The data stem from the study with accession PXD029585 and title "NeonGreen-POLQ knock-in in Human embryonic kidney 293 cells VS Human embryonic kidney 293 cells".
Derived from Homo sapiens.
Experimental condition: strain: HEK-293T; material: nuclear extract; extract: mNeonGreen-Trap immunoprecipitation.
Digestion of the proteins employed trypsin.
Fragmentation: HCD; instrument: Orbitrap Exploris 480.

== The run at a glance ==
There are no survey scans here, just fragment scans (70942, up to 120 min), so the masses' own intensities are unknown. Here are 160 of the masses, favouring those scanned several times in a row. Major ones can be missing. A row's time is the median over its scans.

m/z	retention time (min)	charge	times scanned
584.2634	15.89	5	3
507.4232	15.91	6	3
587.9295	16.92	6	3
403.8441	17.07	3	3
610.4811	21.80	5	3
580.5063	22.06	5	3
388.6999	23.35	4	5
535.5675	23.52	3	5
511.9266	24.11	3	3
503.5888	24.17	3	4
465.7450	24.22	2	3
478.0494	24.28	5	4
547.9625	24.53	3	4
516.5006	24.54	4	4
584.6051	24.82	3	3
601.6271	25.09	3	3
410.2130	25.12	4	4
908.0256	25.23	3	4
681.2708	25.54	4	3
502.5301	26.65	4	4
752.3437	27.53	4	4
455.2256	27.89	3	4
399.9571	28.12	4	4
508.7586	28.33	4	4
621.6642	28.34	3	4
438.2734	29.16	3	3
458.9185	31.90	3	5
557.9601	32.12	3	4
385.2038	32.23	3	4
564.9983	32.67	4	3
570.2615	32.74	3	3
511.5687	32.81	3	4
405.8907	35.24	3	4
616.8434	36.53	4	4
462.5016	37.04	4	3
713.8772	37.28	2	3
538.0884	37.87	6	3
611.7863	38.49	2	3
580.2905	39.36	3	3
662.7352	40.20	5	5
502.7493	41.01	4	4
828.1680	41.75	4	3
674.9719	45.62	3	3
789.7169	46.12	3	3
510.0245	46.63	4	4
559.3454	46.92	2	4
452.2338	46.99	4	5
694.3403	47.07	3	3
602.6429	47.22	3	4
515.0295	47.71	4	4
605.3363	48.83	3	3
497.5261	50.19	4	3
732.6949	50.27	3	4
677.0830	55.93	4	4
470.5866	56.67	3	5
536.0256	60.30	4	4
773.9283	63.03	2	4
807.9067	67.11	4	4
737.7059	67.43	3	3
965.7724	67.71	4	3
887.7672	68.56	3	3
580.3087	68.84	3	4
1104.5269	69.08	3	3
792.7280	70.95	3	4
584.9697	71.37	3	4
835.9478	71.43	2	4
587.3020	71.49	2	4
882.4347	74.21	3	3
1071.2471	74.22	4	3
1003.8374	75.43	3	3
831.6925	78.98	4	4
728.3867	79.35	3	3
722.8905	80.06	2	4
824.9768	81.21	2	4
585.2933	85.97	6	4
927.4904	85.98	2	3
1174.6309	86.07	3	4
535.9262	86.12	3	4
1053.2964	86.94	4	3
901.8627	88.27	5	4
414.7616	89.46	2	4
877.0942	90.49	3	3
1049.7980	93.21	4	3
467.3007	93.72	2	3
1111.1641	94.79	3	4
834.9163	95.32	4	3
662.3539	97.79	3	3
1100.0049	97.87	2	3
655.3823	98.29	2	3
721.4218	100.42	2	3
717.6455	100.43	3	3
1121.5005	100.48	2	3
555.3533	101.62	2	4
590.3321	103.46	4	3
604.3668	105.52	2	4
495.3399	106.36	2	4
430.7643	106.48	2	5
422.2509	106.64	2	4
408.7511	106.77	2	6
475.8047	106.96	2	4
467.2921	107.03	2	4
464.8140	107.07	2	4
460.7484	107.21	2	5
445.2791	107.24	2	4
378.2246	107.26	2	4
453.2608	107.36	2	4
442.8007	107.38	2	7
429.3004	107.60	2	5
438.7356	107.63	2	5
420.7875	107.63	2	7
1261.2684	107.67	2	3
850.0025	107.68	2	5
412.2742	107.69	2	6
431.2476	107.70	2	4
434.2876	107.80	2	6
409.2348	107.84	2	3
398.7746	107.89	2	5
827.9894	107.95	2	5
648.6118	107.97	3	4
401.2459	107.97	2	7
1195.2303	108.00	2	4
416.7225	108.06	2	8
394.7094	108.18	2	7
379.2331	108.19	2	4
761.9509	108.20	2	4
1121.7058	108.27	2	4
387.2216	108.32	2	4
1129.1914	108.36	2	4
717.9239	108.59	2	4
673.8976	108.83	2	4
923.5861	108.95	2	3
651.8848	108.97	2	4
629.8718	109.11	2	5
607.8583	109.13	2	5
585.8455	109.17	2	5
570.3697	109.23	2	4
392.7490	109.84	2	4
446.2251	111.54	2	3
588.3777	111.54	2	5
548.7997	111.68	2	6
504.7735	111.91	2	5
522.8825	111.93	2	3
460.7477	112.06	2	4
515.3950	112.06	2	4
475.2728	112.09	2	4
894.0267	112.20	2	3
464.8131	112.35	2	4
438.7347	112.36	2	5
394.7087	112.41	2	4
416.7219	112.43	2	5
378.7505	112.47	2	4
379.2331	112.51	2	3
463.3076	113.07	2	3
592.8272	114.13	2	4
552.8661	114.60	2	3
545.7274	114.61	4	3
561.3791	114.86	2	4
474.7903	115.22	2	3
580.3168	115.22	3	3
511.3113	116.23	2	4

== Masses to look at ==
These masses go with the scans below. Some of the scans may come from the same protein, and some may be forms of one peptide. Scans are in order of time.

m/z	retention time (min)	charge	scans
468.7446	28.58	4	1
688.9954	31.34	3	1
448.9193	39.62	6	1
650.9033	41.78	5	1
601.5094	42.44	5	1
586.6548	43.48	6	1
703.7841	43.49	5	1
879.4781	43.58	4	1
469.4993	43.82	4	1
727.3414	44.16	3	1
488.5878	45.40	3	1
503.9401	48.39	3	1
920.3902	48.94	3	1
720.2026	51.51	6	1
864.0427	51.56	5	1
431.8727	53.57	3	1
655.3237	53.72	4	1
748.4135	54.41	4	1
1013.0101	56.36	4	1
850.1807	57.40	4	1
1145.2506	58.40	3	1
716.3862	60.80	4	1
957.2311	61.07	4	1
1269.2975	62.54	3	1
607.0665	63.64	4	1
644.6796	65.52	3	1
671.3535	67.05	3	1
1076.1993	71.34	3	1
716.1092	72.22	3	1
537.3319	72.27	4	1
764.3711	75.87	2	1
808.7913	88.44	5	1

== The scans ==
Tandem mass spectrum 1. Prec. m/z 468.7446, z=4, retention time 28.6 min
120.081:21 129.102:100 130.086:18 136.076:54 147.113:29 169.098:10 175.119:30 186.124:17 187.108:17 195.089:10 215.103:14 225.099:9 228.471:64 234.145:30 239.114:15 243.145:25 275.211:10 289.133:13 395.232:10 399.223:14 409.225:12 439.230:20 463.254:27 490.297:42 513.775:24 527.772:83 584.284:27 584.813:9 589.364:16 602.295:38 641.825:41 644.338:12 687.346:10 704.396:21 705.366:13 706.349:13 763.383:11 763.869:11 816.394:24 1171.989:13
Rank 1: GGREIQRQELDENISK
P(correct): 99%
Alternatives: nothing close
Source protein: Probable helicase senataxin (SETX, Q7Z333)
Matched peaks:
mz,ion
147.113,y1 +K
234.145,y2 +S
399.223,b7(2+)
463.254,b8(2+) +Q
527.772,b9(2+) +E
641.825,b11(2+) +LD
706.349,b12(2+) +E
763.383,b13(2+) +N
129.102,y1-H2O
130.086,y1-NH3

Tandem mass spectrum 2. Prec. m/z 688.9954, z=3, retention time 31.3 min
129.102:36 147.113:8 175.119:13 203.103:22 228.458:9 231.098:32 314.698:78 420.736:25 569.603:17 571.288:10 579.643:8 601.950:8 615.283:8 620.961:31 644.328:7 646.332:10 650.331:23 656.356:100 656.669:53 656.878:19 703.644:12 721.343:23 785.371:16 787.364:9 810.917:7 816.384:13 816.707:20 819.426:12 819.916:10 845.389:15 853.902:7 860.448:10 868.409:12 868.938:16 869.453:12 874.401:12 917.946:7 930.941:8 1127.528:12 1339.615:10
Rank 1: TEVSETARPSS[Phospho]PDTRVPR
P(correct): 75%
Alternatives: TEVSETARPS[Phospho]SPDTRVPR, 10%
Too few site-determining ions to place the modification firmly.
Source protein: Zinc finger BED domain-containing protein 4 (ZBED4, O75132), if the peptide is right
Matched peaks, assuming the first:
mz,ion
175.119,y1 +R
314.698,y5(2+)
420.736,y7(2+) +PD
868.409,y15(2+)
917.946,y16(2+) +V
231.098,b2 +TE
816.384,y14-NH3(2+)
819.426,y15-H3PO4(2+)
1127.528,b11-H3PO4
1339.615,b13-H3PO4
203.103,a2

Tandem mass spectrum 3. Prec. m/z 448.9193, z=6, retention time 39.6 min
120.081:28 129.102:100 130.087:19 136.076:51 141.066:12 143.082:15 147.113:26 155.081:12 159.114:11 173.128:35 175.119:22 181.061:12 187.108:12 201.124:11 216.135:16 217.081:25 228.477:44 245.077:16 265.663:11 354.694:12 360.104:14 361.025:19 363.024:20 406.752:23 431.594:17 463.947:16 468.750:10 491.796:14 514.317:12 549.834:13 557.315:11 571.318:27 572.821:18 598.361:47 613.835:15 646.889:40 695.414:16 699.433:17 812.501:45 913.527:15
Rank 1: AADEDVFRKPGLPPPASKPLRPTTK
P(correct): 90%
Alternatives: nothing close
Source protein: Probable helicase senataxin (SETX, Q7Z333)
Matched peaks:
mz,ion
147.113,y1 +K
812.501,y7
406.752,y7(2+)
514.317,y9(2+) +SK
549.834,y10(2+) +A
598.361,y11(2+) +P
646.889,y12(2+) +P
431.594,y12(3+)
695.414,y13(2+) +P
463.947,y13(3+)
143.082,b2 +AA
129.102,y1-H2O
130.087,y1-NH3
360.104,internal-DED
120.081,immonium F

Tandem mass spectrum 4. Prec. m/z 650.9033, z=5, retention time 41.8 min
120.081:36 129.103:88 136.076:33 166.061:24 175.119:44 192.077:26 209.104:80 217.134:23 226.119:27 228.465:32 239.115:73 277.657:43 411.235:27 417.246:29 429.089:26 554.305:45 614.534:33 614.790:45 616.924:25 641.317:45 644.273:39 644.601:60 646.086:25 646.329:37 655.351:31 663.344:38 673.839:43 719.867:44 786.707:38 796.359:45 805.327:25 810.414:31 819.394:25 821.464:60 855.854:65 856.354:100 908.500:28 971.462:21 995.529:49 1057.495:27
Rank 1: AHSEKDQPPFGDSDDSVEADKSSPGIHLER
P(correct): 90%
Alternatives: nothing close
Source protein: Mediator of DNA damage checkpoint protein 1 (MDC1, Q14676)
Matched peaks:
mz,ion
175.119,y1 +R
417.246,y3 +LE
554.305,y4 +H
277.657,y4(2+)
821.464,y7 +PGI
411.235,y7(2+)
908.500,y8 +S
995.529,y9 +S
655.351,y12(2+) +ADK
719.867,y13(2+) +E
971.462,y18(2+)
1057.495,y20(2+) +GD
786.707,y22(3+) +PF
209.104,b2 +AH
796.359,b7
805.327,b15-NH3(2+)
226.119,internal-QP
120.081,immonium F

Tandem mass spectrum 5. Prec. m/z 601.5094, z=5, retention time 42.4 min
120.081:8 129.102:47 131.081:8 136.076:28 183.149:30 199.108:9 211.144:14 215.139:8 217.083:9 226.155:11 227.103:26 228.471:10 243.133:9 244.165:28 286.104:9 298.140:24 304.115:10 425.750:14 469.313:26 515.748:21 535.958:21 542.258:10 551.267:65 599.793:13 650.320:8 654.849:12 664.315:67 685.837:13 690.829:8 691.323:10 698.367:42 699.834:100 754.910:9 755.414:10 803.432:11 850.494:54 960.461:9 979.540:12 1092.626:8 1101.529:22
Rank 1: KTRQDGSQEAPEAPLSSELEPFHPKPK
P(correct): 99%
Alternatives: nothing close
Source protein: Mediator of DNA damage checkpoint protein 1 (MDC1, Q14676)
Matched peaks:
mz,ion
244.165,y2 +PK
469.313,y4 +PK
850.494,y7 +PFH
425.750,y7(2+)
979.540,y8 +E
1092.626,y9 +L
654.849,y11(2+) +SE
698.367,y12(2+) +S
754.910,y13(2+) +L
803.432,y14(2+) +P
535.958,y14(3+)
515.748,b9(2+)
1101.529,b10 +A
551.267,b10(2+)
599.793,b11(2+) +P
664.315,b12(2+) +E
699.834,b13(2+) +A
129.102,y1-H2O
226.155,y2-H2O
542.258,b10-H2O(2+)
690.829,b13-H2O(2+)
691.323,b13-NH3(2+)
183.149,internal-PL-CO
199.108,internal-PE-CO
211.144,internal-PL
215.139,internal-EL-CO
217.083,internal-SE
227.103,internal-PE
243.133,internal-EL
286.104,internal-SSE-H2O
298.140,internal-EAP
304.115,internal-SSE
120.081,immonium F
755.414,y13(2+) iso1

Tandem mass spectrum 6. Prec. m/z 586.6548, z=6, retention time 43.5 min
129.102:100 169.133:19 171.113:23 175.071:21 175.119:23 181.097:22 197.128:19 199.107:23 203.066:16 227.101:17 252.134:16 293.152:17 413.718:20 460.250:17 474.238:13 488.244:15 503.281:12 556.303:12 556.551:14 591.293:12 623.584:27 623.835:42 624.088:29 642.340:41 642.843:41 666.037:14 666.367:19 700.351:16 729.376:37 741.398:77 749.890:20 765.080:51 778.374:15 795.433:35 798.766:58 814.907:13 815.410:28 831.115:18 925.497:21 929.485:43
Rank 1: SSVKTPEPVVPTAPELRPSTSTDRPVTPKPTSR
P(correct): 90%
Alternatives: nothing close
Source protein: Mediator of DNA damage checkpoint protein 1 (MDC1, Q14676)
Matched peaks:
mz,ion
175.119,y1 +R
460.250,y4 +PTS
666.037,y18(3+)
741.398,y20(3+) +PE
765.080,y21(3+) +A
798.766,y22(3+) +T
831.115,y23(3+) +P
175.071,b2 +SS
503.281,b5 +VKT
729.376,b7 +PE
413.718,b8(2+) +P
925.497,b9 +V
666.367,y18(3+) iso1

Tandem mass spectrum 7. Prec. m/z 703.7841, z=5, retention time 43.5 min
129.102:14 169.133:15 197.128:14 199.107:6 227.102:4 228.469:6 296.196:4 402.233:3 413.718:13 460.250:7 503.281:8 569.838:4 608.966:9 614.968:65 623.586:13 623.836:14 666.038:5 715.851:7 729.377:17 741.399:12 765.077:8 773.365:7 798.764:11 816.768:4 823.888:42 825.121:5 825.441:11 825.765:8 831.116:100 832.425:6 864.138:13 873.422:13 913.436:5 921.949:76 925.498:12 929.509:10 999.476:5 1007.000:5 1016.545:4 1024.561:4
The same neutral mass as scan 6, in a different charge state and at about the same time. Shared peaks include scan 6's b8(2+), b9, y4, y18(3+), y20(3+), y21(3+), y22(3+) and y23(3+).
Rank 1: SSVKTPEPVVPTAPELRPSTSTDRPVTPKPTSR
P(correct): 90%
Alternatives: nothing close
Source protein: Mediator of DNA damage checkpoint protein 1 (MDC1, Q14676)
Matched peaks:
mz,ion
460.250,y4
569.838,y10(2+)
666.038,y18(3+)
741.399,y20(3+) +PE
765.077,y21(3+) +A
798.764,y22(3+) +T
831.116,y23(3+) +P
864.138,y24(3+) +V
929.509,y26(3+) +PV
402.233,b4
503.281,b5 +T
729.377,b7 +PE
413.718,b8(2+) +P
925.498,b9 +V
1024.561,b10 +V
296.196,internal-PVV

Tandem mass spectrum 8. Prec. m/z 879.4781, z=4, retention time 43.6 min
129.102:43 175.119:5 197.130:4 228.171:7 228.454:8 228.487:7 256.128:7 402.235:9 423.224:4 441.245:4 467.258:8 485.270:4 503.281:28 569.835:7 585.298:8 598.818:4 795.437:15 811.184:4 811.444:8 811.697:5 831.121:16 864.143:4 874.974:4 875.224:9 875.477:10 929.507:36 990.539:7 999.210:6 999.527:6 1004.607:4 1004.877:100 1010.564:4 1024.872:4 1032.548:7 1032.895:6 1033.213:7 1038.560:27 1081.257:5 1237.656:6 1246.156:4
Same neutral mass as scan 7, at another charge and at about the same time. Recurring here: scan 7's b4, b5, y10(2+), y23(3+), y24(3+) and y26(3+).
Rank 1: SSVKTPEPVVPTAPELRPSTSTDRPVTPKPTSR
P(correct): 90%
Alternatives: nothing close
Source protein: Mediator of DNA damage checkpoint protein 1 (MDC1, Q14676)
Matched peaks:
mz,ion
175.119,y1 +R
569.835,y10(2+)
1246.156,y23(2+)
831.121,y23(3+)
864.143,y24(3+) +V
929.507,y26(3+) +PV
1004.877,y28(3+) +PE
1038.560,y29(3+) +T
1081.257,y30(3+) +K
402.235,b4
503.281,b5 +T
1237.656,y23-NH3(2+)
256.128,b3-H2O
485.270,b5-H2O
874.974,prec-H2O(4+)
875.224,prec-NH3(4+)
197.130,internal-PV
228.171,internal-VK
423.224,internal-PEPV
875.477,prec-NH3(4+) iso1

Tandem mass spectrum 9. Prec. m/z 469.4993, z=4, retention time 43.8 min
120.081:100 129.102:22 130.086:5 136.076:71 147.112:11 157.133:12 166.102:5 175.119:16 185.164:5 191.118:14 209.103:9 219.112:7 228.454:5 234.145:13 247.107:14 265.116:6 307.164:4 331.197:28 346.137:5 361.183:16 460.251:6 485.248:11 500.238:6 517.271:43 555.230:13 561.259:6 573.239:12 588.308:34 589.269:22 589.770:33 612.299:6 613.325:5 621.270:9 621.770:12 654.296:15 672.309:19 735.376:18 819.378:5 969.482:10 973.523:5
Rank 1: EYALPQHHLIQDVPSK
P(correct): 60%
Alternatives: nothing close
Source protein: Zinc finger BED domain-containing protein 4 (ZBED4, O75132), if the peptide is right
Matched peaks:
mz,ion
147.112,y1 +K
234.145,y2 +S
331.197,y3 +P
166.102,y3(2+)
129.102,y1-H2O
130.086,y1-NH3
346.137,b3-H2O
265.116,a2
500.238,internal-PQHH
613.325,internal-PQHHL
136.076,immonium Y

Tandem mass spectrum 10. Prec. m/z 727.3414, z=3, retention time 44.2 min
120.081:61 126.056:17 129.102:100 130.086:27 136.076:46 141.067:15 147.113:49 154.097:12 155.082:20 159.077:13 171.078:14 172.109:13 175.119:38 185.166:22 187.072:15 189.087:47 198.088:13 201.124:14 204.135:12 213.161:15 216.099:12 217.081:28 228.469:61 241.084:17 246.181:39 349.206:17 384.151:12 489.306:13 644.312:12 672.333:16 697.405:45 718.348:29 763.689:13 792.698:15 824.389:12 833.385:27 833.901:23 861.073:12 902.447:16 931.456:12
Rank 1: ADNTIEGDNNEQNYIKDVK
P(correct): 90%
Alternatives: nothing close
Source protein: Probable helicase senataxin (SETX, Q7Z333)
Matched peaks:
mz,ion
147.113,y1 +K
246.181,y2 +V
489.306,y4 +KD
833.385,y14(2+)
187.072,b2 +AD
129.102,y1-H2O
130.086,y1-NH3
824.389,y14-H2O(2+)
931.456,y16-H2O(2+)
384.151,b4-H2O
159.077,a2
136.076,immonium Y

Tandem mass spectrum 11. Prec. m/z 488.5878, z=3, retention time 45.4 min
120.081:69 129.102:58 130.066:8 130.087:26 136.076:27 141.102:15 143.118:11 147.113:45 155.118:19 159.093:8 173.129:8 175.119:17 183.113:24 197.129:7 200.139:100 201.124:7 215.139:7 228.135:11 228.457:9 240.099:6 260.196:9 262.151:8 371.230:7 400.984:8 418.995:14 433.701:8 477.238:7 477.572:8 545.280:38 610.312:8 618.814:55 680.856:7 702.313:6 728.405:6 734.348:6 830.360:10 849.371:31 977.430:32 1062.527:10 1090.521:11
Rank 1: NIFTERAEDQIK
P(correct): 90%
Alternatives: nothing close
Source protein: Probable helicase senataxin (SETX, Q7Z333)
Matched peaks:
mz,ion
147.113,y1 +K
260.196,y2 +I
545.280,y9(2+)
618.814,y10(2+) +F
228.135,b2 +NI
129.102,y1-H2O
130.087,y1-NH3
371.230,y3-NH3
200.139,a2
120.081,immonium F

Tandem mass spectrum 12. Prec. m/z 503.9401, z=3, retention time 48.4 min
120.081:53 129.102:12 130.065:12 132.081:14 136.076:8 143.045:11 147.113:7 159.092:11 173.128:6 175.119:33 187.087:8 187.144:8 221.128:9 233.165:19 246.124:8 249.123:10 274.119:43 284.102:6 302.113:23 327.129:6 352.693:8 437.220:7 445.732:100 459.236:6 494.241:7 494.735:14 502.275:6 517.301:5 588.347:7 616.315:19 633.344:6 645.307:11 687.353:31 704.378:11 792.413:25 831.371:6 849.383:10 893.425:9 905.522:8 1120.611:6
Rank 1: LFESGAIFQQNKK
P(correct): 90%
Alternatives: nothing close
Source protein: Zinc finger BED domain-containing protein 4 (ZBED4, O75132)
Matched peaks:
mz,ion
147.113,y1 +K
517.301,y4 +QNK
905.522,y7 +IFQ
1120.611,y10 +SGA
129.102,y1-H2O
616.315,y11-H2O(2+)
233.165,a2
120.081,immonium F

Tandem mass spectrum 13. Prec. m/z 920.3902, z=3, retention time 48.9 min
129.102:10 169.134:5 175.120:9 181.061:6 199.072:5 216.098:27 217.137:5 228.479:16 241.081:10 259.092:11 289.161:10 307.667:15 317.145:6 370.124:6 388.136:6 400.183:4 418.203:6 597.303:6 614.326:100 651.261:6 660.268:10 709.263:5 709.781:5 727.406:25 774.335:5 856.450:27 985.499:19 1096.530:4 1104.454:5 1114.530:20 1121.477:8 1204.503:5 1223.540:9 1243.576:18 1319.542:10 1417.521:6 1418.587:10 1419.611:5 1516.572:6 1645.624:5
Rank 1: SQTTTERDSDT[Phospho]DVEEEELPVENR
P(correct): 55%
Alternatives: SQTTTERDS[Phospho]DTDVEEEELPVENR, 25%; SQTT[Phospho]TERDSDTDVEEEELPVENR, 10%; SQTTT[Phospho]ERDSDTDVEEEELPVENR, 5%
Too few site-determining ions to place the modification firmly.
Source protein: Mediator of DNA damage checkpoint protein 1 (MDC1, Q14676)
Matched peaks, assuming the first:
mz,ion
175.120,y1 +R
289.161,y2 +N
418.203,y3 +E
614.326,y5 +PV
307.667,y5(2+)
727.406,y6 +L
856.450,y7 +E
985.499,y8 +E
1114.530,y9 +E
1243.576,y10 +E
216.098,b2 +SQ
317.145,b3 +T
1121.477,b10
1417.521,b12 +T[Phospho]D
709.263,b12(2+)
1516.572,b13 +V
1645.624,b14 +E
597.303,y5-NH3
1096.530,y9-H2O
1223.540,y21-H3PO4(2+)
199.072,b2-NH3
400.183,b4-H2O
1104.454,b10-NH3
1204.503,b11-H3PO4
1319.542,b12-H3PO4
660.268,b12-H3PO4(2+)
1418.587,b13-H3PO4
774.335,b14-H3PO4(2+)
241.081,internal-EE-H2O
259.092,internal-EE
370.124,internal-EEE-H2O
388.136,internal-EEE

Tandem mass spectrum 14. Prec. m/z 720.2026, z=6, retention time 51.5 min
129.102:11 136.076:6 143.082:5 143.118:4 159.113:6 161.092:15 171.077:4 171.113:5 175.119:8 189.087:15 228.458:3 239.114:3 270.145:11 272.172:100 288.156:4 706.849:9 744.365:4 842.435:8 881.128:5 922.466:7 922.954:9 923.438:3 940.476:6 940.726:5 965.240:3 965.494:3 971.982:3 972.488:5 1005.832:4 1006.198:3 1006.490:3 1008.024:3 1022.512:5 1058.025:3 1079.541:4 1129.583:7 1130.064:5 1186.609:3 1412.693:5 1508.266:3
Rank 1: TSVAASLYHTPSDSKEITLTVTSKDPERPPVHDQLQDPR
P(correct): 60%
Alternatives: nothing close
Source protein: Probable helicase senataxin (SETX, Q7Z333), if the peptide is right
Matched peaks:
mz,ion
175.119,y1 +R
272.172,y2 +P
842.435,y14(2+)
1058.025,y18(2+)
1129.583,y30(3+)
189.087,b2 +TS
288.156,b3 +V
1508.266,b28(2+)
171.077,b2-H2O
270.145,b3-H2O
161.092,a2
143.082,internal-AA
143.118,internal-VA-CO
171.113,internal-VA
239.114,internal-HT
136.076,immonium Y

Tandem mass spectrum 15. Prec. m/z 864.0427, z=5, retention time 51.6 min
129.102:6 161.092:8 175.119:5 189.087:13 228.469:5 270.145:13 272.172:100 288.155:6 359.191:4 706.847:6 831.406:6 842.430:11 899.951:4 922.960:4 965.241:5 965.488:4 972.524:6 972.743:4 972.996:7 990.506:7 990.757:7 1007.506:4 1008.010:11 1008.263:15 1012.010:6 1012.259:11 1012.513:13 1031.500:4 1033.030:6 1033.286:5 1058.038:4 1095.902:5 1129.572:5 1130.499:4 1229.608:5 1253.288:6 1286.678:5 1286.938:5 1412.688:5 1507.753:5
Rank 1: TSVAASLYHTPSDSKEITLTVTSKDPERPPVHDQLQDPR
P(correct): 90%
Alternatives: nothing close
Source protein: Probable helicase senataxin (SETX, Q7Z333)
Matched peaks:
mz,ion
175.119,y1 +R
272.172,y2 +P
842.430,y14(2+)
899.951,y15(2+) +D
1007.506,y17(2+) +SK
1058.038,y18(2+) +T
1095.902,y29(3+)
1129.572,y30(3+) +T
1229.608,y32(3+) +YH
189.087,b2 +TS
288.155,b3 +V
359.191,b4 +A
1031.500,b10
270.145,b3-H2O
161.092,a2

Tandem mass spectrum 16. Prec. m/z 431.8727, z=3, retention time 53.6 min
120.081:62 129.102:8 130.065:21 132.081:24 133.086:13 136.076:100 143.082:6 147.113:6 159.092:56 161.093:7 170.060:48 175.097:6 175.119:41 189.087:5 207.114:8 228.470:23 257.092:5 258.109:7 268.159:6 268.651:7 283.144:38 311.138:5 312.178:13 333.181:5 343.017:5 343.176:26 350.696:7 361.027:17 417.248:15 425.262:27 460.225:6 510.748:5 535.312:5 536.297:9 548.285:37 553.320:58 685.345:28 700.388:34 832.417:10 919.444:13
Rank 1: WSTSFHMLER
P(correct): 99%
Alternatives: nothing close
Source protein: Zinc finger BED domain-containing protein 4 (ZBED4, O75132)
Matched peaks:
mz,ion
175.119,y1 +R
417.248,y3 +LE
548.285,y4 +M
685.345,y5 +H
343.176,y5(2+)
832.417,y6 +F
919.444,y7 +S
460.225,y7(2+)
510.748,y8(2+) +T
120.081,immonium F
159.092,immonium W

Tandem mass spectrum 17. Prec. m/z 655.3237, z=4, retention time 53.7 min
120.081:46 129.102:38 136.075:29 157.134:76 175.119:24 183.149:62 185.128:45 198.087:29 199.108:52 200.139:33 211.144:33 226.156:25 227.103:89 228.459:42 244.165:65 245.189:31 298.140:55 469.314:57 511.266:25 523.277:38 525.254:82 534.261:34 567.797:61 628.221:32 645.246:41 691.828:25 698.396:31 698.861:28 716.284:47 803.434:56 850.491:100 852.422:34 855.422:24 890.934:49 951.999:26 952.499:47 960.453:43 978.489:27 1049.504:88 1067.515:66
Against scan 5, this peptide measures about 385.24 Da lighter. The peaks in common include that scan's y2, y4, y7 and y14(2+). Shifted by that mass: that scan's b10 to 716.284 (b7 here).
Rank 1: QDGSQEAPEAPLSSELEPFHPKPK
P(correct): 90%
Alternatives: nothing close
Source protein: Mediator of DNA damage checkpoint protein 1 (MDC1, Q14676)
Matched peaks:
mz,ion
244.165,y2 +PK
469.314,y4 +PK
850.491,y7 +PFH
803.434,y14(2+)
951.999,y17(2+) +PEA
645.246,b6
716.284,b7 +A
129.102,y1-H2O
226.156,y2-H2O
628.221,b6-NH3
298.140,internal-EAP
120.081,immonium F
952.499,y17(2+) iso1

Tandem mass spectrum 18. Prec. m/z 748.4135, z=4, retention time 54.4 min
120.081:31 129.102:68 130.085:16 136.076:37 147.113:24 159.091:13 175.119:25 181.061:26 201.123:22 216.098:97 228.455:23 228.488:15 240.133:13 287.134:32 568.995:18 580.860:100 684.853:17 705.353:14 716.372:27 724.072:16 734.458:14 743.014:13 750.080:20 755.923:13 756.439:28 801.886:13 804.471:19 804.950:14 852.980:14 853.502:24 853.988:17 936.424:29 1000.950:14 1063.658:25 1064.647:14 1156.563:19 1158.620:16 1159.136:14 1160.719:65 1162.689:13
Rank 1: SQASTTVDINTQVEKEVPPGSAIIHIKK
P(correct): 60%
Alternatives: nothing close
Source protein: Mediator of DNA damage checkpoint protein 1 (MDC1, Q14676), if the peptide is right
Matched peaks:
mz,ion
147.113,y1 +K
1063.658,y10
1160.719,y11 +P
580.860,y11(2+)
216.098,b2 +SQ
287.134,b3 +A
129.102,y1-H2O
130.085,y1-NH3

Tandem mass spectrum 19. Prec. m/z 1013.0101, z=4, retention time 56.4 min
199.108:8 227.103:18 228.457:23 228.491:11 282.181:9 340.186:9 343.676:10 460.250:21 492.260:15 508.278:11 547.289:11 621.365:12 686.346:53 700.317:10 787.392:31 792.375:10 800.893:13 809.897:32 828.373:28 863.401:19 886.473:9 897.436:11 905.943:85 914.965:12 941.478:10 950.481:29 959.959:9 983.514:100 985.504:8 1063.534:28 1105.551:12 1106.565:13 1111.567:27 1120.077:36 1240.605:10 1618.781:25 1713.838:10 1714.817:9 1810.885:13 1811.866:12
Rank 1: SRTNMSSVKNPESTVPIAPELPPSTSTEQPVTPEPTSR
P(correct): 90%
Alternatives: nothing close
Source protein: Mediator of DNA damage checkpoint protein 1 (MDC1, Q14676)
Matched peaks:
mz,ion
460.250,y4
686.346,y6 +PE
343.676,y6(2+)
787.392,y7 +T
886.473,y8 +V
983.514,y9 +P
492.260,y9(2+)
1111.567,y10 +Q
1240.605,y11 +E
1713.838,y16
1810.885,y17 +P
905.943,y17(2+)
863.401,b8
1105.551,b10 +KN
1618.781,b15
809.897,b15(2+)
914.965,b17(2+) +PI
950.481,b18(2+) +A
1063.534,b20(2+) +PE
1120.077,b21(2+) +L
547.289,y10-H2O(2+)
897.436,y17-NH3(2+)
800.893,b15-H2O(2+)
941.478,b18-H2O(2+)
199.108,internal-TP
227.103,internal-PE
282.181,internal-PIA
340.186,internal-PEL
508.278,internal-PIAPE

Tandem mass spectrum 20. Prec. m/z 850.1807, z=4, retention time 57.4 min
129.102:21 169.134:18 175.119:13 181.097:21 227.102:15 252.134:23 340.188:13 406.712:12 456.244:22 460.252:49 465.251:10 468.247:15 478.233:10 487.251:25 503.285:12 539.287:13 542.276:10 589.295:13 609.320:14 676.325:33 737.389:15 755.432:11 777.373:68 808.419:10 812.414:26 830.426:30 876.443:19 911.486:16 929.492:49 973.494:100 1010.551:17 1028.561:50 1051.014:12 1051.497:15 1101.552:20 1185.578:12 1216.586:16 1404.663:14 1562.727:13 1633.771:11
Rank 1: SSVKTPETVVPTAPELQASASTDQPVTSEPTSR
P(correct): 99%
Alternatives: nothing close
Source protein: Mediator of DNA damage checkpoint protein 1 (MDC1, Q14676)
Matched peaks:
mz,ion
175.119,y1 +R
460.252,y4 +PTS
589.295,y5 +E
676.325,y6 +S
777.373,y7 +T
876.443,y8 +V
973.494,y9 +P
487.251,y9(2+)
1101.552,y10 +Q
1216.586,y11 +D
1404.663,y13 +ST
1562.727,y15 +SA
1633.771,y16 +A
1051.014,y20(2+)
1185.578,y23(2+) +PTA
503.285,b5
830.426,b8 +PET
929.492,b9 +V
465.251,b9(2+)
1028.561,b10 +V
542.276,y10-H2O(2+)
812.414,b8-H2O
406.712,b8-H2O(2+)
911.486,b9-H2O
456.244,b9-H2O(2+)
1010.551,b10-H2O
227.102,internal-PE
340.188,internal-PEL
468.247,internal-PELQ
609.320,internal-PTAPEL

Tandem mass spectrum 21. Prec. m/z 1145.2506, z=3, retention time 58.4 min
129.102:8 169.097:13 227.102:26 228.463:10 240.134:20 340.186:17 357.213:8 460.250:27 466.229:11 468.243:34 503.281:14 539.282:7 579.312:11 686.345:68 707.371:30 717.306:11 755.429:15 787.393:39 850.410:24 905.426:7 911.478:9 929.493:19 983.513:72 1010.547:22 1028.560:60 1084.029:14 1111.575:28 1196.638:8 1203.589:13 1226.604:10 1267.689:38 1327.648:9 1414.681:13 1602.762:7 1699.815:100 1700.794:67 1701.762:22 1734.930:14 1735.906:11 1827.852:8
Rank 1: SSVKTPETVVPAAPELQPSTSTDQPVTPEPTSR
P(correct): 99%
Alternatives: nothing close
Source protein: Mediator of DNA damage checkpoint protein 1 (MDC1, Q14676)
Matched peaks:
mz,ion
460.250,y4
686.345,y6 +PE
787.393,y7 +T
983.513,y9 +PV
1111.575,y10 +Q
1226.604,y11 +D
1327.648,y12 +T
1414.681,y13 +S
1602.762,y15 +ST
1699.815,y16 +P
850.410,y16(2+)
1827.852,y17 +Q
1084.029,y20(2+) +PEL
1203.589,y23(2+) +PAA
503.281,b5
929.493,b9
1028.560,b10 +V
1196.638,b12 +PA
1267.689,b13 +A
1734.930,b17
905.426,y17-H2O(2+)
911.478,b9-H2O
169.097,internal-PA
227.102,internal-PE
240.134,internal-PAA
340.186,internal-PEL
466.229,internal-PAAPE
468.243,internal-PELQ
579.312,internal-PAAPEL

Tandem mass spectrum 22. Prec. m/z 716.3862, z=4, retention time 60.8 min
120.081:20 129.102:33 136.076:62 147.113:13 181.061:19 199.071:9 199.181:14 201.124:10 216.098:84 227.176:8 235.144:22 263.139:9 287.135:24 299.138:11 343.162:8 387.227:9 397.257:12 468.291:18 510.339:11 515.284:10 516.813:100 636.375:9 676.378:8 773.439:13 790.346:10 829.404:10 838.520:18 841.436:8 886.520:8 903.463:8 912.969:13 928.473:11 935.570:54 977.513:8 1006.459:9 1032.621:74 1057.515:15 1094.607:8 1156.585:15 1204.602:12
Rank 1: SQASTTVDINTQVEKEVPPGSAIIHIK
P(correct): 90%
Alternatives: nothing close
Source protein: Mediator of DNA damage checkpoint protein 1 (MDC1, Q14676)
Matched peaks:
mz,ion
147.113,y1 +K
397.257,y3 +HI
510.339,y4 +I
838.520,y8
935.570,y9 +P
468.291,y9(2+)
1032.621,y10 +P
516.813,y10(2+)
1094.607,y20(2+)
216.098,b2 +SQ
287.135,b3 +A
129.102,y1-H2O
199.071,b2-NH3
199.181,internal-II-CO
201.124,internal-TV
227.176,internal-II
343.162,internal-DIN

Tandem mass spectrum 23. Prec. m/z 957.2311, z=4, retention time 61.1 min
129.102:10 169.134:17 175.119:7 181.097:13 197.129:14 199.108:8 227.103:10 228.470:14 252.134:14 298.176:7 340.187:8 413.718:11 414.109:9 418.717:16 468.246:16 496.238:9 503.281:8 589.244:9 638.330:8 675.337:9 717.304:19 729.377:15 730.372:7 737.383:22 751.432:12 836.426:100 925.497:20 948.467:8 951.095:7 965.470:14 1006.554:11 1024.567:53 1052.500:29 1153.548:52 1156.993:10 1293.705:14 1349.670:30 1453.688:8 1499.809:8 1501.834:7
Rank 1: SSVKTPEPVVPTAPELQPSTSTDQPVTSEPTYQATR
P(correct): 90%
Alternatives: nothing close
Source protein: Mediator of DNA damage checkpoint protein 1 (MDC1, Q14676)
Matched peaks:
mz,ion
175.119,y1 +R
638.330,y5
836.426,y7 +PT
418.717,y7(2+)
965.470,y8 +E
1052.500,y9 +S
1153.548,y10 +T
1349.670,y12 +PV
675.337,y12(2+)
503.281,b5
729.377,b7 +PE
413.718,b8(2+) +P
925.497,b9 +V
1024.567,b10 +V
1293.705,b13 +PTA
1006.554,b10-H2O
169.134,internal-PV-CO
181.097,internal-TP-H2O
197.129,internal-PV
199.108,internal-TP
227.103,internal-PE
298.176,internal-VPT
340.187,internal-PEL
468.246,internal-PELQ
496.238,internal-PTAPE
589.244,internal-PSTSTD

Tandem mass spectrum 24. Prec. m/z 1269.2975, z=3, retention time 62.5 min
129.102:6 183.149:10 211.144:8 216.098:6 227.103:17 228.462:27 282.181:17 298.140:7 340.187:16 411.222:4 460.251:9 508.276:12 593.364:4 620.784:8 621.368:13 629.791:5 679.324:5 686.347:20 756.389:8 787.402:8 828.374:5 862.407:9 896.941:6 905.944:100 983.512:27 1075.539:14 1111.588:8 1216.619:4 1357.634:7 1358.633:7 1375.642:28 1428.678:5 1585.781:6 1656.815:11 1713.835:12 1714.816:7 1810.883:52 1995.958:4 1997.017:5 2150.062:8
Compared with scan 19, this peptide measures about 243.14 Da lighter. The peaks in common include scan 19's y4, y6, y7, y9, y10, y16, y17 and y17(2+). Moved by the same mass: scan 19's b10 to 862.407 (b8 here), b15 to 1375.642 (b13 here).
Rank 1: TNMSSVKNPESTVPIAPELPPSTSTEQPVTPEPTSR
P(correct): 90%
Alternatives: nothing close
Source protein: Mediator of DNA damage checkpoint protein 1 (MDC1, Q14676)
Matched peaks:
mz,ion
460.251,y4
686.347,y6 +PE
787.402,y7 +T
983.512,y9 +PV
1111.588,y10 +Q
1428.678,y13 +STE
1713.835,y16 +PST
1810.883,y17 +P
905.944,y17(2+)
2150.062,y20 +PEL
1075.539,y20(2+)
216.098,b2 +TN
862.407,b8
1375.642,b13
1585.781,b15 +PI
1656.815,b16 +A
896.941,y17-H2O(2+)
629.791,b12-H2O(2+)
1357.634,b13-H2O
1358.633,b13-NH3
679.324,b13-H2O(2+)
183.149,internal-PI-CO
211.144,internal-PI
227.103,internal-PE
282.181,internal-PIA
298.140,internal-APE
340.187,internal-PEL
411.222,internal-IAPE
508.276,internal-PIAPE

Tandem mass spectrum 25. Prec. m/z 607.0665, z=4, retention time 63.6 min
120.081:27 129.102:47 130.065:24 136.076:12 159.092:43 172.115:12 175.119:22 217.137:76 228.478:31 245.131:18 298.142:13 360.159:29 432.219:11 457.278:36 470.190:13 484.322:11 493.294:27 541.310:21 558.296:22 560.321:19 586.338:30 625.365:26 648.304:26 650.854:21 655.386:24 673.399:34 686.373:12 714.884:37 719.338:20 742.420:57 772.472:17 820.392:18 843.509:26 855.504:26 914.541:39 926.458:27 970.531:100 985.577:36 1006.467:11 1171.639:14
Rank 1: KSQLPAEGDAGAEWAAAVLKQER
P(correct): 99%
Alternatives: nothing close
Source protein: Mediator of DNA damage checkpoint protein 1 (MDC1, Q14676)
Matched peaks:
mz,ion
175.119,y1 +R
432.219,y3 +QE
560.321,y4 +K
673.399,y5 +L
772.472,y6 +V
843.509,y7 +A
914.541,y8 +A
985.577,y9 +A
493.294,y9(2+)
586.338,y10(2+) +W
650.854,y11(2+) +E
686.373,y12(2+) +A
714.884,y13(2+) +G
457.278,b4
625.365,b6 +PA
926.458,b9 +EGD
655.386,y5-H2O
298.142,internal-PAE
470.190,internal-PAEGD
159.092,immonium W

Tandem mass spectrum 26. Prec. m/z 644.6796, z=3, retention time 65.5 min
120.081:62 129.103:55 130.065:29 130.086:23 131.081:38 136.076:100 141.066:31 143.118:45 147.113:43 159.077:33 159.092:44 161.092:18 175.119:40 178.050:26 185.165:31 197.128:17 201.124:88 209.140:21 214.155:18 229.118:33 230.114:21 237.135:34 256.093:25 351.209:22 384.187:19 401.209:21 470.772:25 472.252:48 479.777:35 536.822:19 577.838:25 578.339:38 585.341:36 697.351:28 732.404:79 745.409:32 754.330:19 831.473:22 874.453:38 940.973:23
Rank 1: QLYPKENDLVFLAPER
P(correct): 90%
Alternatives: nothing close
Source protein: Probable helicase senataxin (SETX, Q7Z333)
Matched peaks:
mz,ion
175.119,y1 +R
472.252,y4 +APE
585.341,y5 +L
732.404,y6 +F
831.473,y7 +V
384.187,y3-NH3
214.155,a2
697.351,internal-PKENDL
120.081,immonium F
136.076,immonium Y

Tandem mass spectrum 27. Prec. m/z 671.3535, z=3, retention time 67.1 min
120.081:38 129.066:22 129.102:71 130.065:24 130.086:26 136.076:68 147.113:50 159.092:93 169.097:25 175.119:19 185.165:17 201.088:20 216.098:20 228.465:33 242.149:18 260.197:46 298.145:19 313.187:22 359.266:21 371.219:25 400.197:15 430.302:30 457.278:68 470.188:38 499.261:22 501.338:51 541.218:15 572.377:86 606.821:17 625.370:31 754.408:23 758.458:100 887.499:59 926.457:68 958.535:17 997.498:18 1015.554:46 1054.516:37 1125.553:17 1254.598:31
Relative to scan 25, the neutral mass is about 413.20 Da lighter. Shared peaks include scan 25's b4, b6 and b9. Shifted by that mass: that scan's y5 to 260.197 (y2 here), y6 to 359.266 (y3 here), y7 to 430.302 (y4 here), y8 to 501.338 (y5 here), y9 to 572.377 (y6 here).
Rank 1: KSQLPAEGDAGAEWAAAVLK
P(correct): 99%
Alternatives: nothing close
Source protein: Mediator of DNA damage checkpoint protein 1 (MDC1, Q14676)
Matched peaks:
mz,ion
147.113,y1 +K
260.197,y2 +L
359.266,y3 +V
430.302,y4 +A
501.338,y5 +A
572.377,y6 +A
758.458,y7 +W
887.499,y8 +E
958.535,y9 +A
1015.554,y10 +G
457.278,b4
625.370,b6 +PA
313.187,b6(2+)
754.408,b7 +E
926.457,b9 +GD
997.498,b10 +A
1054.516,b11 +G
1125.553,b12 +A
1254.598,b13 +E
129.102,y1-H2O
130.086,y1-NH3
371.219,y7-NH3(2+)
129.066,internal-AG
169.097,internal-PA
201.088,internal-AE
216.098,internal-SQ
242.149,internal-QL
400.197,internal-WAAA
470.188,internal-PAEGD
159.092,immonium W

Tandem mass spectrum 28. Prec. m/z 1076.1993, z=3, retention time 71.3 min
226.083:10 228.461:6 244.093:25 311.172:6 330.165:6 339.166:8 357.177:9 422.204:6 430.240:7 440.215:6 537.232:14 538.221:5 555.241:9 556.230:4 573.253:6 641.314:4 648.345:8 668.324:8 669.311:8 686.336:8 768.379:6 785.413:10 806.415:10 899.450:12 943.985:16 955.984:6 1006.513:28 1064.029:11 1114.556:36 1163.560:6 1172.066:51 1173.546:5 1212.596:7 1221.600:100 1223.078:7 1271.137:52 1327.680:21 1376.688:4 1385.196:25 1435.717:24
Rank 1: ENLTDLVVDTDTLGESTQPQREGAQVPTGR
P(correct): 99%
Alternatives: nothing close
Source protein: Mediator of DNA damage checkpoint protein 1 (MDC1, Q14676)
Matched peaks:
mz,ion
430.240,y4
648.345,y12(2+)
806.415,y15(2+) +STQ
899.450,y17(2+) +GE
955.984,y18(2+) +L
1006.513,y19(2+) +T
1064.029,y20(2+) +D
1114.556,y21(2+) +T
1172.066,y22(2+) +D
1271.137,y24(2+) +VV
1327.680,y25(2+) +L
1385.196,y26(2+) +D
1435.717,y27(2+) +T
244.093,b2 +EN
357.177,b3 +L
573.253,b5 +TD
686.336,b6 +L
785.413,b7 +V
1221.600,b22(2+)
1163.560,y22-NH3(2+)
1376.688,y26-NH3(2+)
226.083,b2-H2O
339.166,b3-H2O
440.215,b4-H2O
555.241,b5-H2O
556.230,b5-NH3
668.324,b6-H2O
669.311,b6-NH3
768.379,b7-NH3
1212.596,b22-H2O(2+)
330.165,internal-LTD

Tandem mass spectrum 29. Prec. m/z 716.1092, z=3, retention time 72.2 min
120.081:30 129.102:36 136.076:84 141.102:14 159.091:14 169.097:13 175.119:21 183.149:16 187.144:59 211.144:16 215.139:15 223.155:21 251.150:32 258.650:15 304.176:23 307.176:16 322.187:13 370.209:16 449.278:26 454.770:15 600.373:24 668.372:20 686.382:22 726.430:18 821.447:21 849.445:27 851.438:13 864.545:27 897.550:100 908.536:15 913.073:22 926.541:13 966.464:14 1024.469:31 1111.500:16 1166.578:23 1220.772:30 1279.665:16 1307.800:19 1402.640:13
Rank 1: HLAPPPLLSPLLPSIKPTVR
P(correct): 99%
Alternatives: nothing close
Source protein: Mediator of DNA damage checkpoint protein 1 (MDC1, Q14676)
Matched peaks:
mz,ion
175.119,y1 +R
897.550,y8
449.278,y8(2+)
1220.772,y11 +PLL
1307.800,y12 +S
864.545,y16(2+)
913.073,y17(2+) +P
251.150,b2 +HL
322.187,b3 +A
258.650,b5(2+) +PP
307.176,b6(2+) +P
726.430,b7 +L
926.541,b9 +LS
304.176,b3-H2O
908.536,b9-H2O
454.770,b9-H2O(2+)
223.155,a2
141.102,internal-AP-CO
169.097,internal-AP
183.149,internal-PL-CO
211.144,internal-PL

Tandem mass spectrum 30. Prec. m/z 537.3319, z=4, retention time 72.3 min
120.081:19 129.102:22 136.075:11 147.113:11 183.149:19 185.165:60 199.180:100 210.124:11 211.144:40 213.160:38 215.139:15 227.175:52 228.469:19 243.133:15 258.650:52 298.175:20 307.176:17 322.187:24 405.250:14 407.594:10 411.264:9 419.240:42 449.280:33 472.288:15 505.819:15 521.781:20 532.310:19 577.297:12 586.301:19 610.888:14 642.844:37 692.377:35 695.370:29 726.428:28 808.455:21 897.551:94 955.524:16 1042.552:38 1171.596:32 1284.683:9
Same neutral mass as scan 29, at another charge and at about the same time. The peaks in common include scan 29's b3, b5(2+), b6(2+), b7, y8 and y8(2+).
Rank 1: HLAPPPLLSPLLPSIKPTVR
P(correct): 90%
Alternatives: nothing close
Source protein: Mediator of DNA damage checkpoint protein 1 (MDC1, Q14676)
Matched peaks:
mz,ion
472.288,y4
897.551,y8
449.280,y8(2+)
505.819,y9(2+) +L
610.888,y11(2+) +PL
407.594,y11(3+)
322.187,b3 +HLA
419.240,b4 +P
210.124,b4(2+)
258.650,b5(2+) +P
307.176,b6(2+) +P
726.428,b7 +L
298.175,internal-LSP
405.250,internal-PPPL
Likely interfering peptide: LLVLESFLYKQEK/3 at m/z 537.31, with y1 147.113, b2 227.175, y4 532.310, y5 695.370, y6 808.455, y7 955.524, y8 1042.552, y9 1171.596, y10 1284.683

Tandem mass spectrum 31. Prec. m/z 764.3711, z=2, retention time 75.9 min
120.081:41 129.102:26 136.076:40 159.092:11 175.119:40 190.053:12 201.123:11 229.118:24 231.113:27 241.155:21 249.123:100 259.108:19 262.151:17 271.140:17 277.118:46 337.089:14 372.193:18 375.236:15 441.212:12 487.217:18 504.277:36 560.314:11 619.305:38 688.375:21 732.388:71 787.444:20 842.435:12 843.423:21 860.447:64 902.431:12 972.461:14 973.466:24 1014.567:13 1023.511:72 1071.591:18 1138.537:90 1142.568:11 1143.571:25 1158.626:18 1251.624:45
Rank 1: EFLDYQLDELSR
P(correct): 99%
Alternatives: nothing close
Source protein: Probable helicase senataxin (SETX, Q7Z333)
Matched peaks:
mz,ion
175.119,y1 +R
262.151,y2 +S
375.236,y3 +L
504.277,y4 +E
619.305,y5 +D
732.388,y6 +L
860.447,y7 +Q
1023.511,y8 +Y
1138.537,y9 +D
1251.624,y10 +L
277.118,b2 +EF
842.435,y7-H2O
843.423,y7-NH3
259.108,b2-H2O
372.193,b3-H2O
487.217,b4-H2O
249.123,a2
201.123,internal-LS
229.118,internal-LD
120.081,immonium F
136.076,immonium Y

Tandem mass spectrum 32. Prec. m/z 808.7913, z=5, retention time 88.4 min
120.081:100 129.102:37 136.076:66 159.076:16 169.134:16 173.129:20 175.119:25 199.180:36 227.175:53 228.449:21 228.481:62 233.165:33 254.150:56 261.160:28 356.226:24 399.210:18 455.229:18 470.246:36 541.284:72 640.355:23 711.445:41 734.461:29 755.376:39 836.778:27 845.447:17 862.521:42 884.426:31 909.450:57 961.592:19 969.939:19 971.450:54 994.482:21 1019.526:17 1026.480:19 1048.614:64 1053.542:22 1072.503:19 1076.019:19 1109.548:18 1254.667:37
Rank 1: ASLFTEEEAEQYKQDLIRELELMNSTSEDVAASHR
P(correct): 90%
Alternatives: nothing close
Source protein: Zinc finger BED domain-containing protein 4 (ZBED4, O75132)
Matched peaks:
mz,ion
175.119,y1 +R
399.210,y3 +SH
470.246,y4 +A
541.284,y5 +A
640.355,y6 +V
755.376,y7 +D
884.426,y8 +E
971.450,y9 +S
1072.503,y10 +T
159.076,b2 +AS
254.150,b3-H2O
199.180,internal-LI-CO
227.175,internal-LI
233.165,internal-LF-CO
261.160,internal-LF
120.081,immonium F
136.076,immonium Y

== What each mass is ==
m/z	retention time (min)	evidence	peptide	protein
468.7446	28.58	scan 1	GGREIQRQELDENISK	SETX
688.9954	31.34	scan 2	TEVSETARPSS[Phospho]PDTRVPR (uncertain)	ZBED4, if the peptide is right
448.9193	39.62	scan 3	AADEDVFRKPGLPPPASKPLRPTTK	SETX
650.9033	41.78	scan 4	AHSEKDQPPFGDSDDSVEADKSSPGIHLER	MDC1
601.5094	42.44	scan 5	KTRQDGSQEAPEAPLSSELEPFHPKPK	MDC1
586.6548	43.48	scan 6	SSVKTPEPVVPTAPELRPSTSTDRPVTPKPTSR	MDC1
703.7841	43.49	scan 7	SSVKTPEPVVPTAPELRPSTSTDRPVTPKPTSR	MDC1
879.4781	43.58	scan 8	SSVKTPEPVVPTAPELRPSTSTDRPVTPKPTSR	MDC1
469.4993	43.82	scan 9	EYALPQHHLIQDVPSK (uncertain)	ZBED4, if the peptide is right
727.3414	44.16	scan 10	ADNTIEGDNNEQNYIKDVK	SETX
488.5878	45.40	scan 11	NIFTERAEDQIK	SETX
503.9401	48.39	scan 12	LFESGAIFQQNKK	ZBED4
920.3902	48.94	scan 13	SQTTTERDSDT[Phospho]DVEEEELPVENR (site uncertain)	MDC1
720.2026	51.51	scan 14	TSVAASLYHTPSDSKEITLTVTSKDPERPPVHDQLQDPR (uncertain)	SETX, if the peptide is right
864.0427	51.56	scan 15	TSVAASLYHTPSDSKEITLTVTSKDPERPPVHDQLQDPR	SETX
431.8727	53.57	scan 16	WSTSFHMLER	ZBED4
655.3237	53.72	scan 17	QDGSQEAPEAPLSSELEPFHPKPK	MDC1
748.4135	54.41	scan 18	SQASTTVDINTQVEKEVPPGSAIIHIKK (uncertain)	MDC1, if the peptide is right
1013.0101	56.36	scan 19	SRTNMSSVKNPESTVPIAPELPPSTSTEQPVTPEPTSR	MDC1
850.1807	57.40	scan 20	SSVKTPETVVPTAPELQASASTDQPVTSEPTSR	MDC1
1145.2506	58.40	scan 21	SSVKTPETVVPAAPELQPSTSTDQPVTPEPTSR	MDC1
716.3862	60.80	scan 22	SQASTTVDINTQVEKEVPPGSAIIHIK	MDC1
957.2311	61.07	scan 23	SSVKTPEPVVPTAPELQPSTSTDQPVTSEPTYQATR	MDC1
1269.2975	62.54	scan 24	TNMSSVKNPESTVPIAPELPPSTSTEQPVTPEPTSR	MDC1
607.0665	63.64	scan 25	KSQLPAEGDAGAEWAAAVLKQER	MDC1
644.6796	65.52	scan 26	QLYPKENDLVFLAPER	SETX
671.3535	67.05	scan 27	KSQLPAEGDAGAEWAAAVLK	MDC1
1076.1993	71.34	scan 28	ENLTDLVVDTDTLGESTQPQREGAQVPTGR	MDC1
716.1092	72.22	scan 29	HLAPPPLLSPLLPSIKPTVR	MDC1
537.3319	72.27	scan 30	HLAPPPLLSPLLPSIKPTVR	MDC1
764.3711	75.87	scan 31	EFLDYQLDELSR	SETX
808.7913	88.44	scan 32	ASLFTEEEAEQYKQDLIRELELMNSTSEDVAASHR	ZBED4

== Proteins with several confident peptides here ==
- Scans 1, 3, 10, 11, 15, 26 and 31: 7 peptides of Probable helicase senataxin (SETX, Q7Z333). These scans cover residues 660-678, 695-706, 1573-1597, 1802-1817, 2085-2096, 2103-2118 and 2502-2540 of its 2677 residues. Scan 14 may belong here too.
- Scans 4, 5, 6, 7, 8, 13, 17, 19, 20, 21, 22, 23, 24, 25, 27, 28, 29 and 30: 15 peptides of Mediator of DNA damage checkpoint protein 1 (MDC1, Q14676). These scans cover residues 445-467, 483-539, 597-619, 643-672, 1060-1106, 1235-1270, 1276-1308, 1353-1390, 1481-1513 and 1522-1554 of its 2089 residues. Scan 18 may belong here too.
- Scans 12, 16 and 32: 3 peptides of Zinc finger BED domain-containing protein 4 (ZBED4, O75132). These scans cover residues 440-452, 892-901 and 1014-1048 of its 1171 residues. Scans 2 and 9 may belong here too.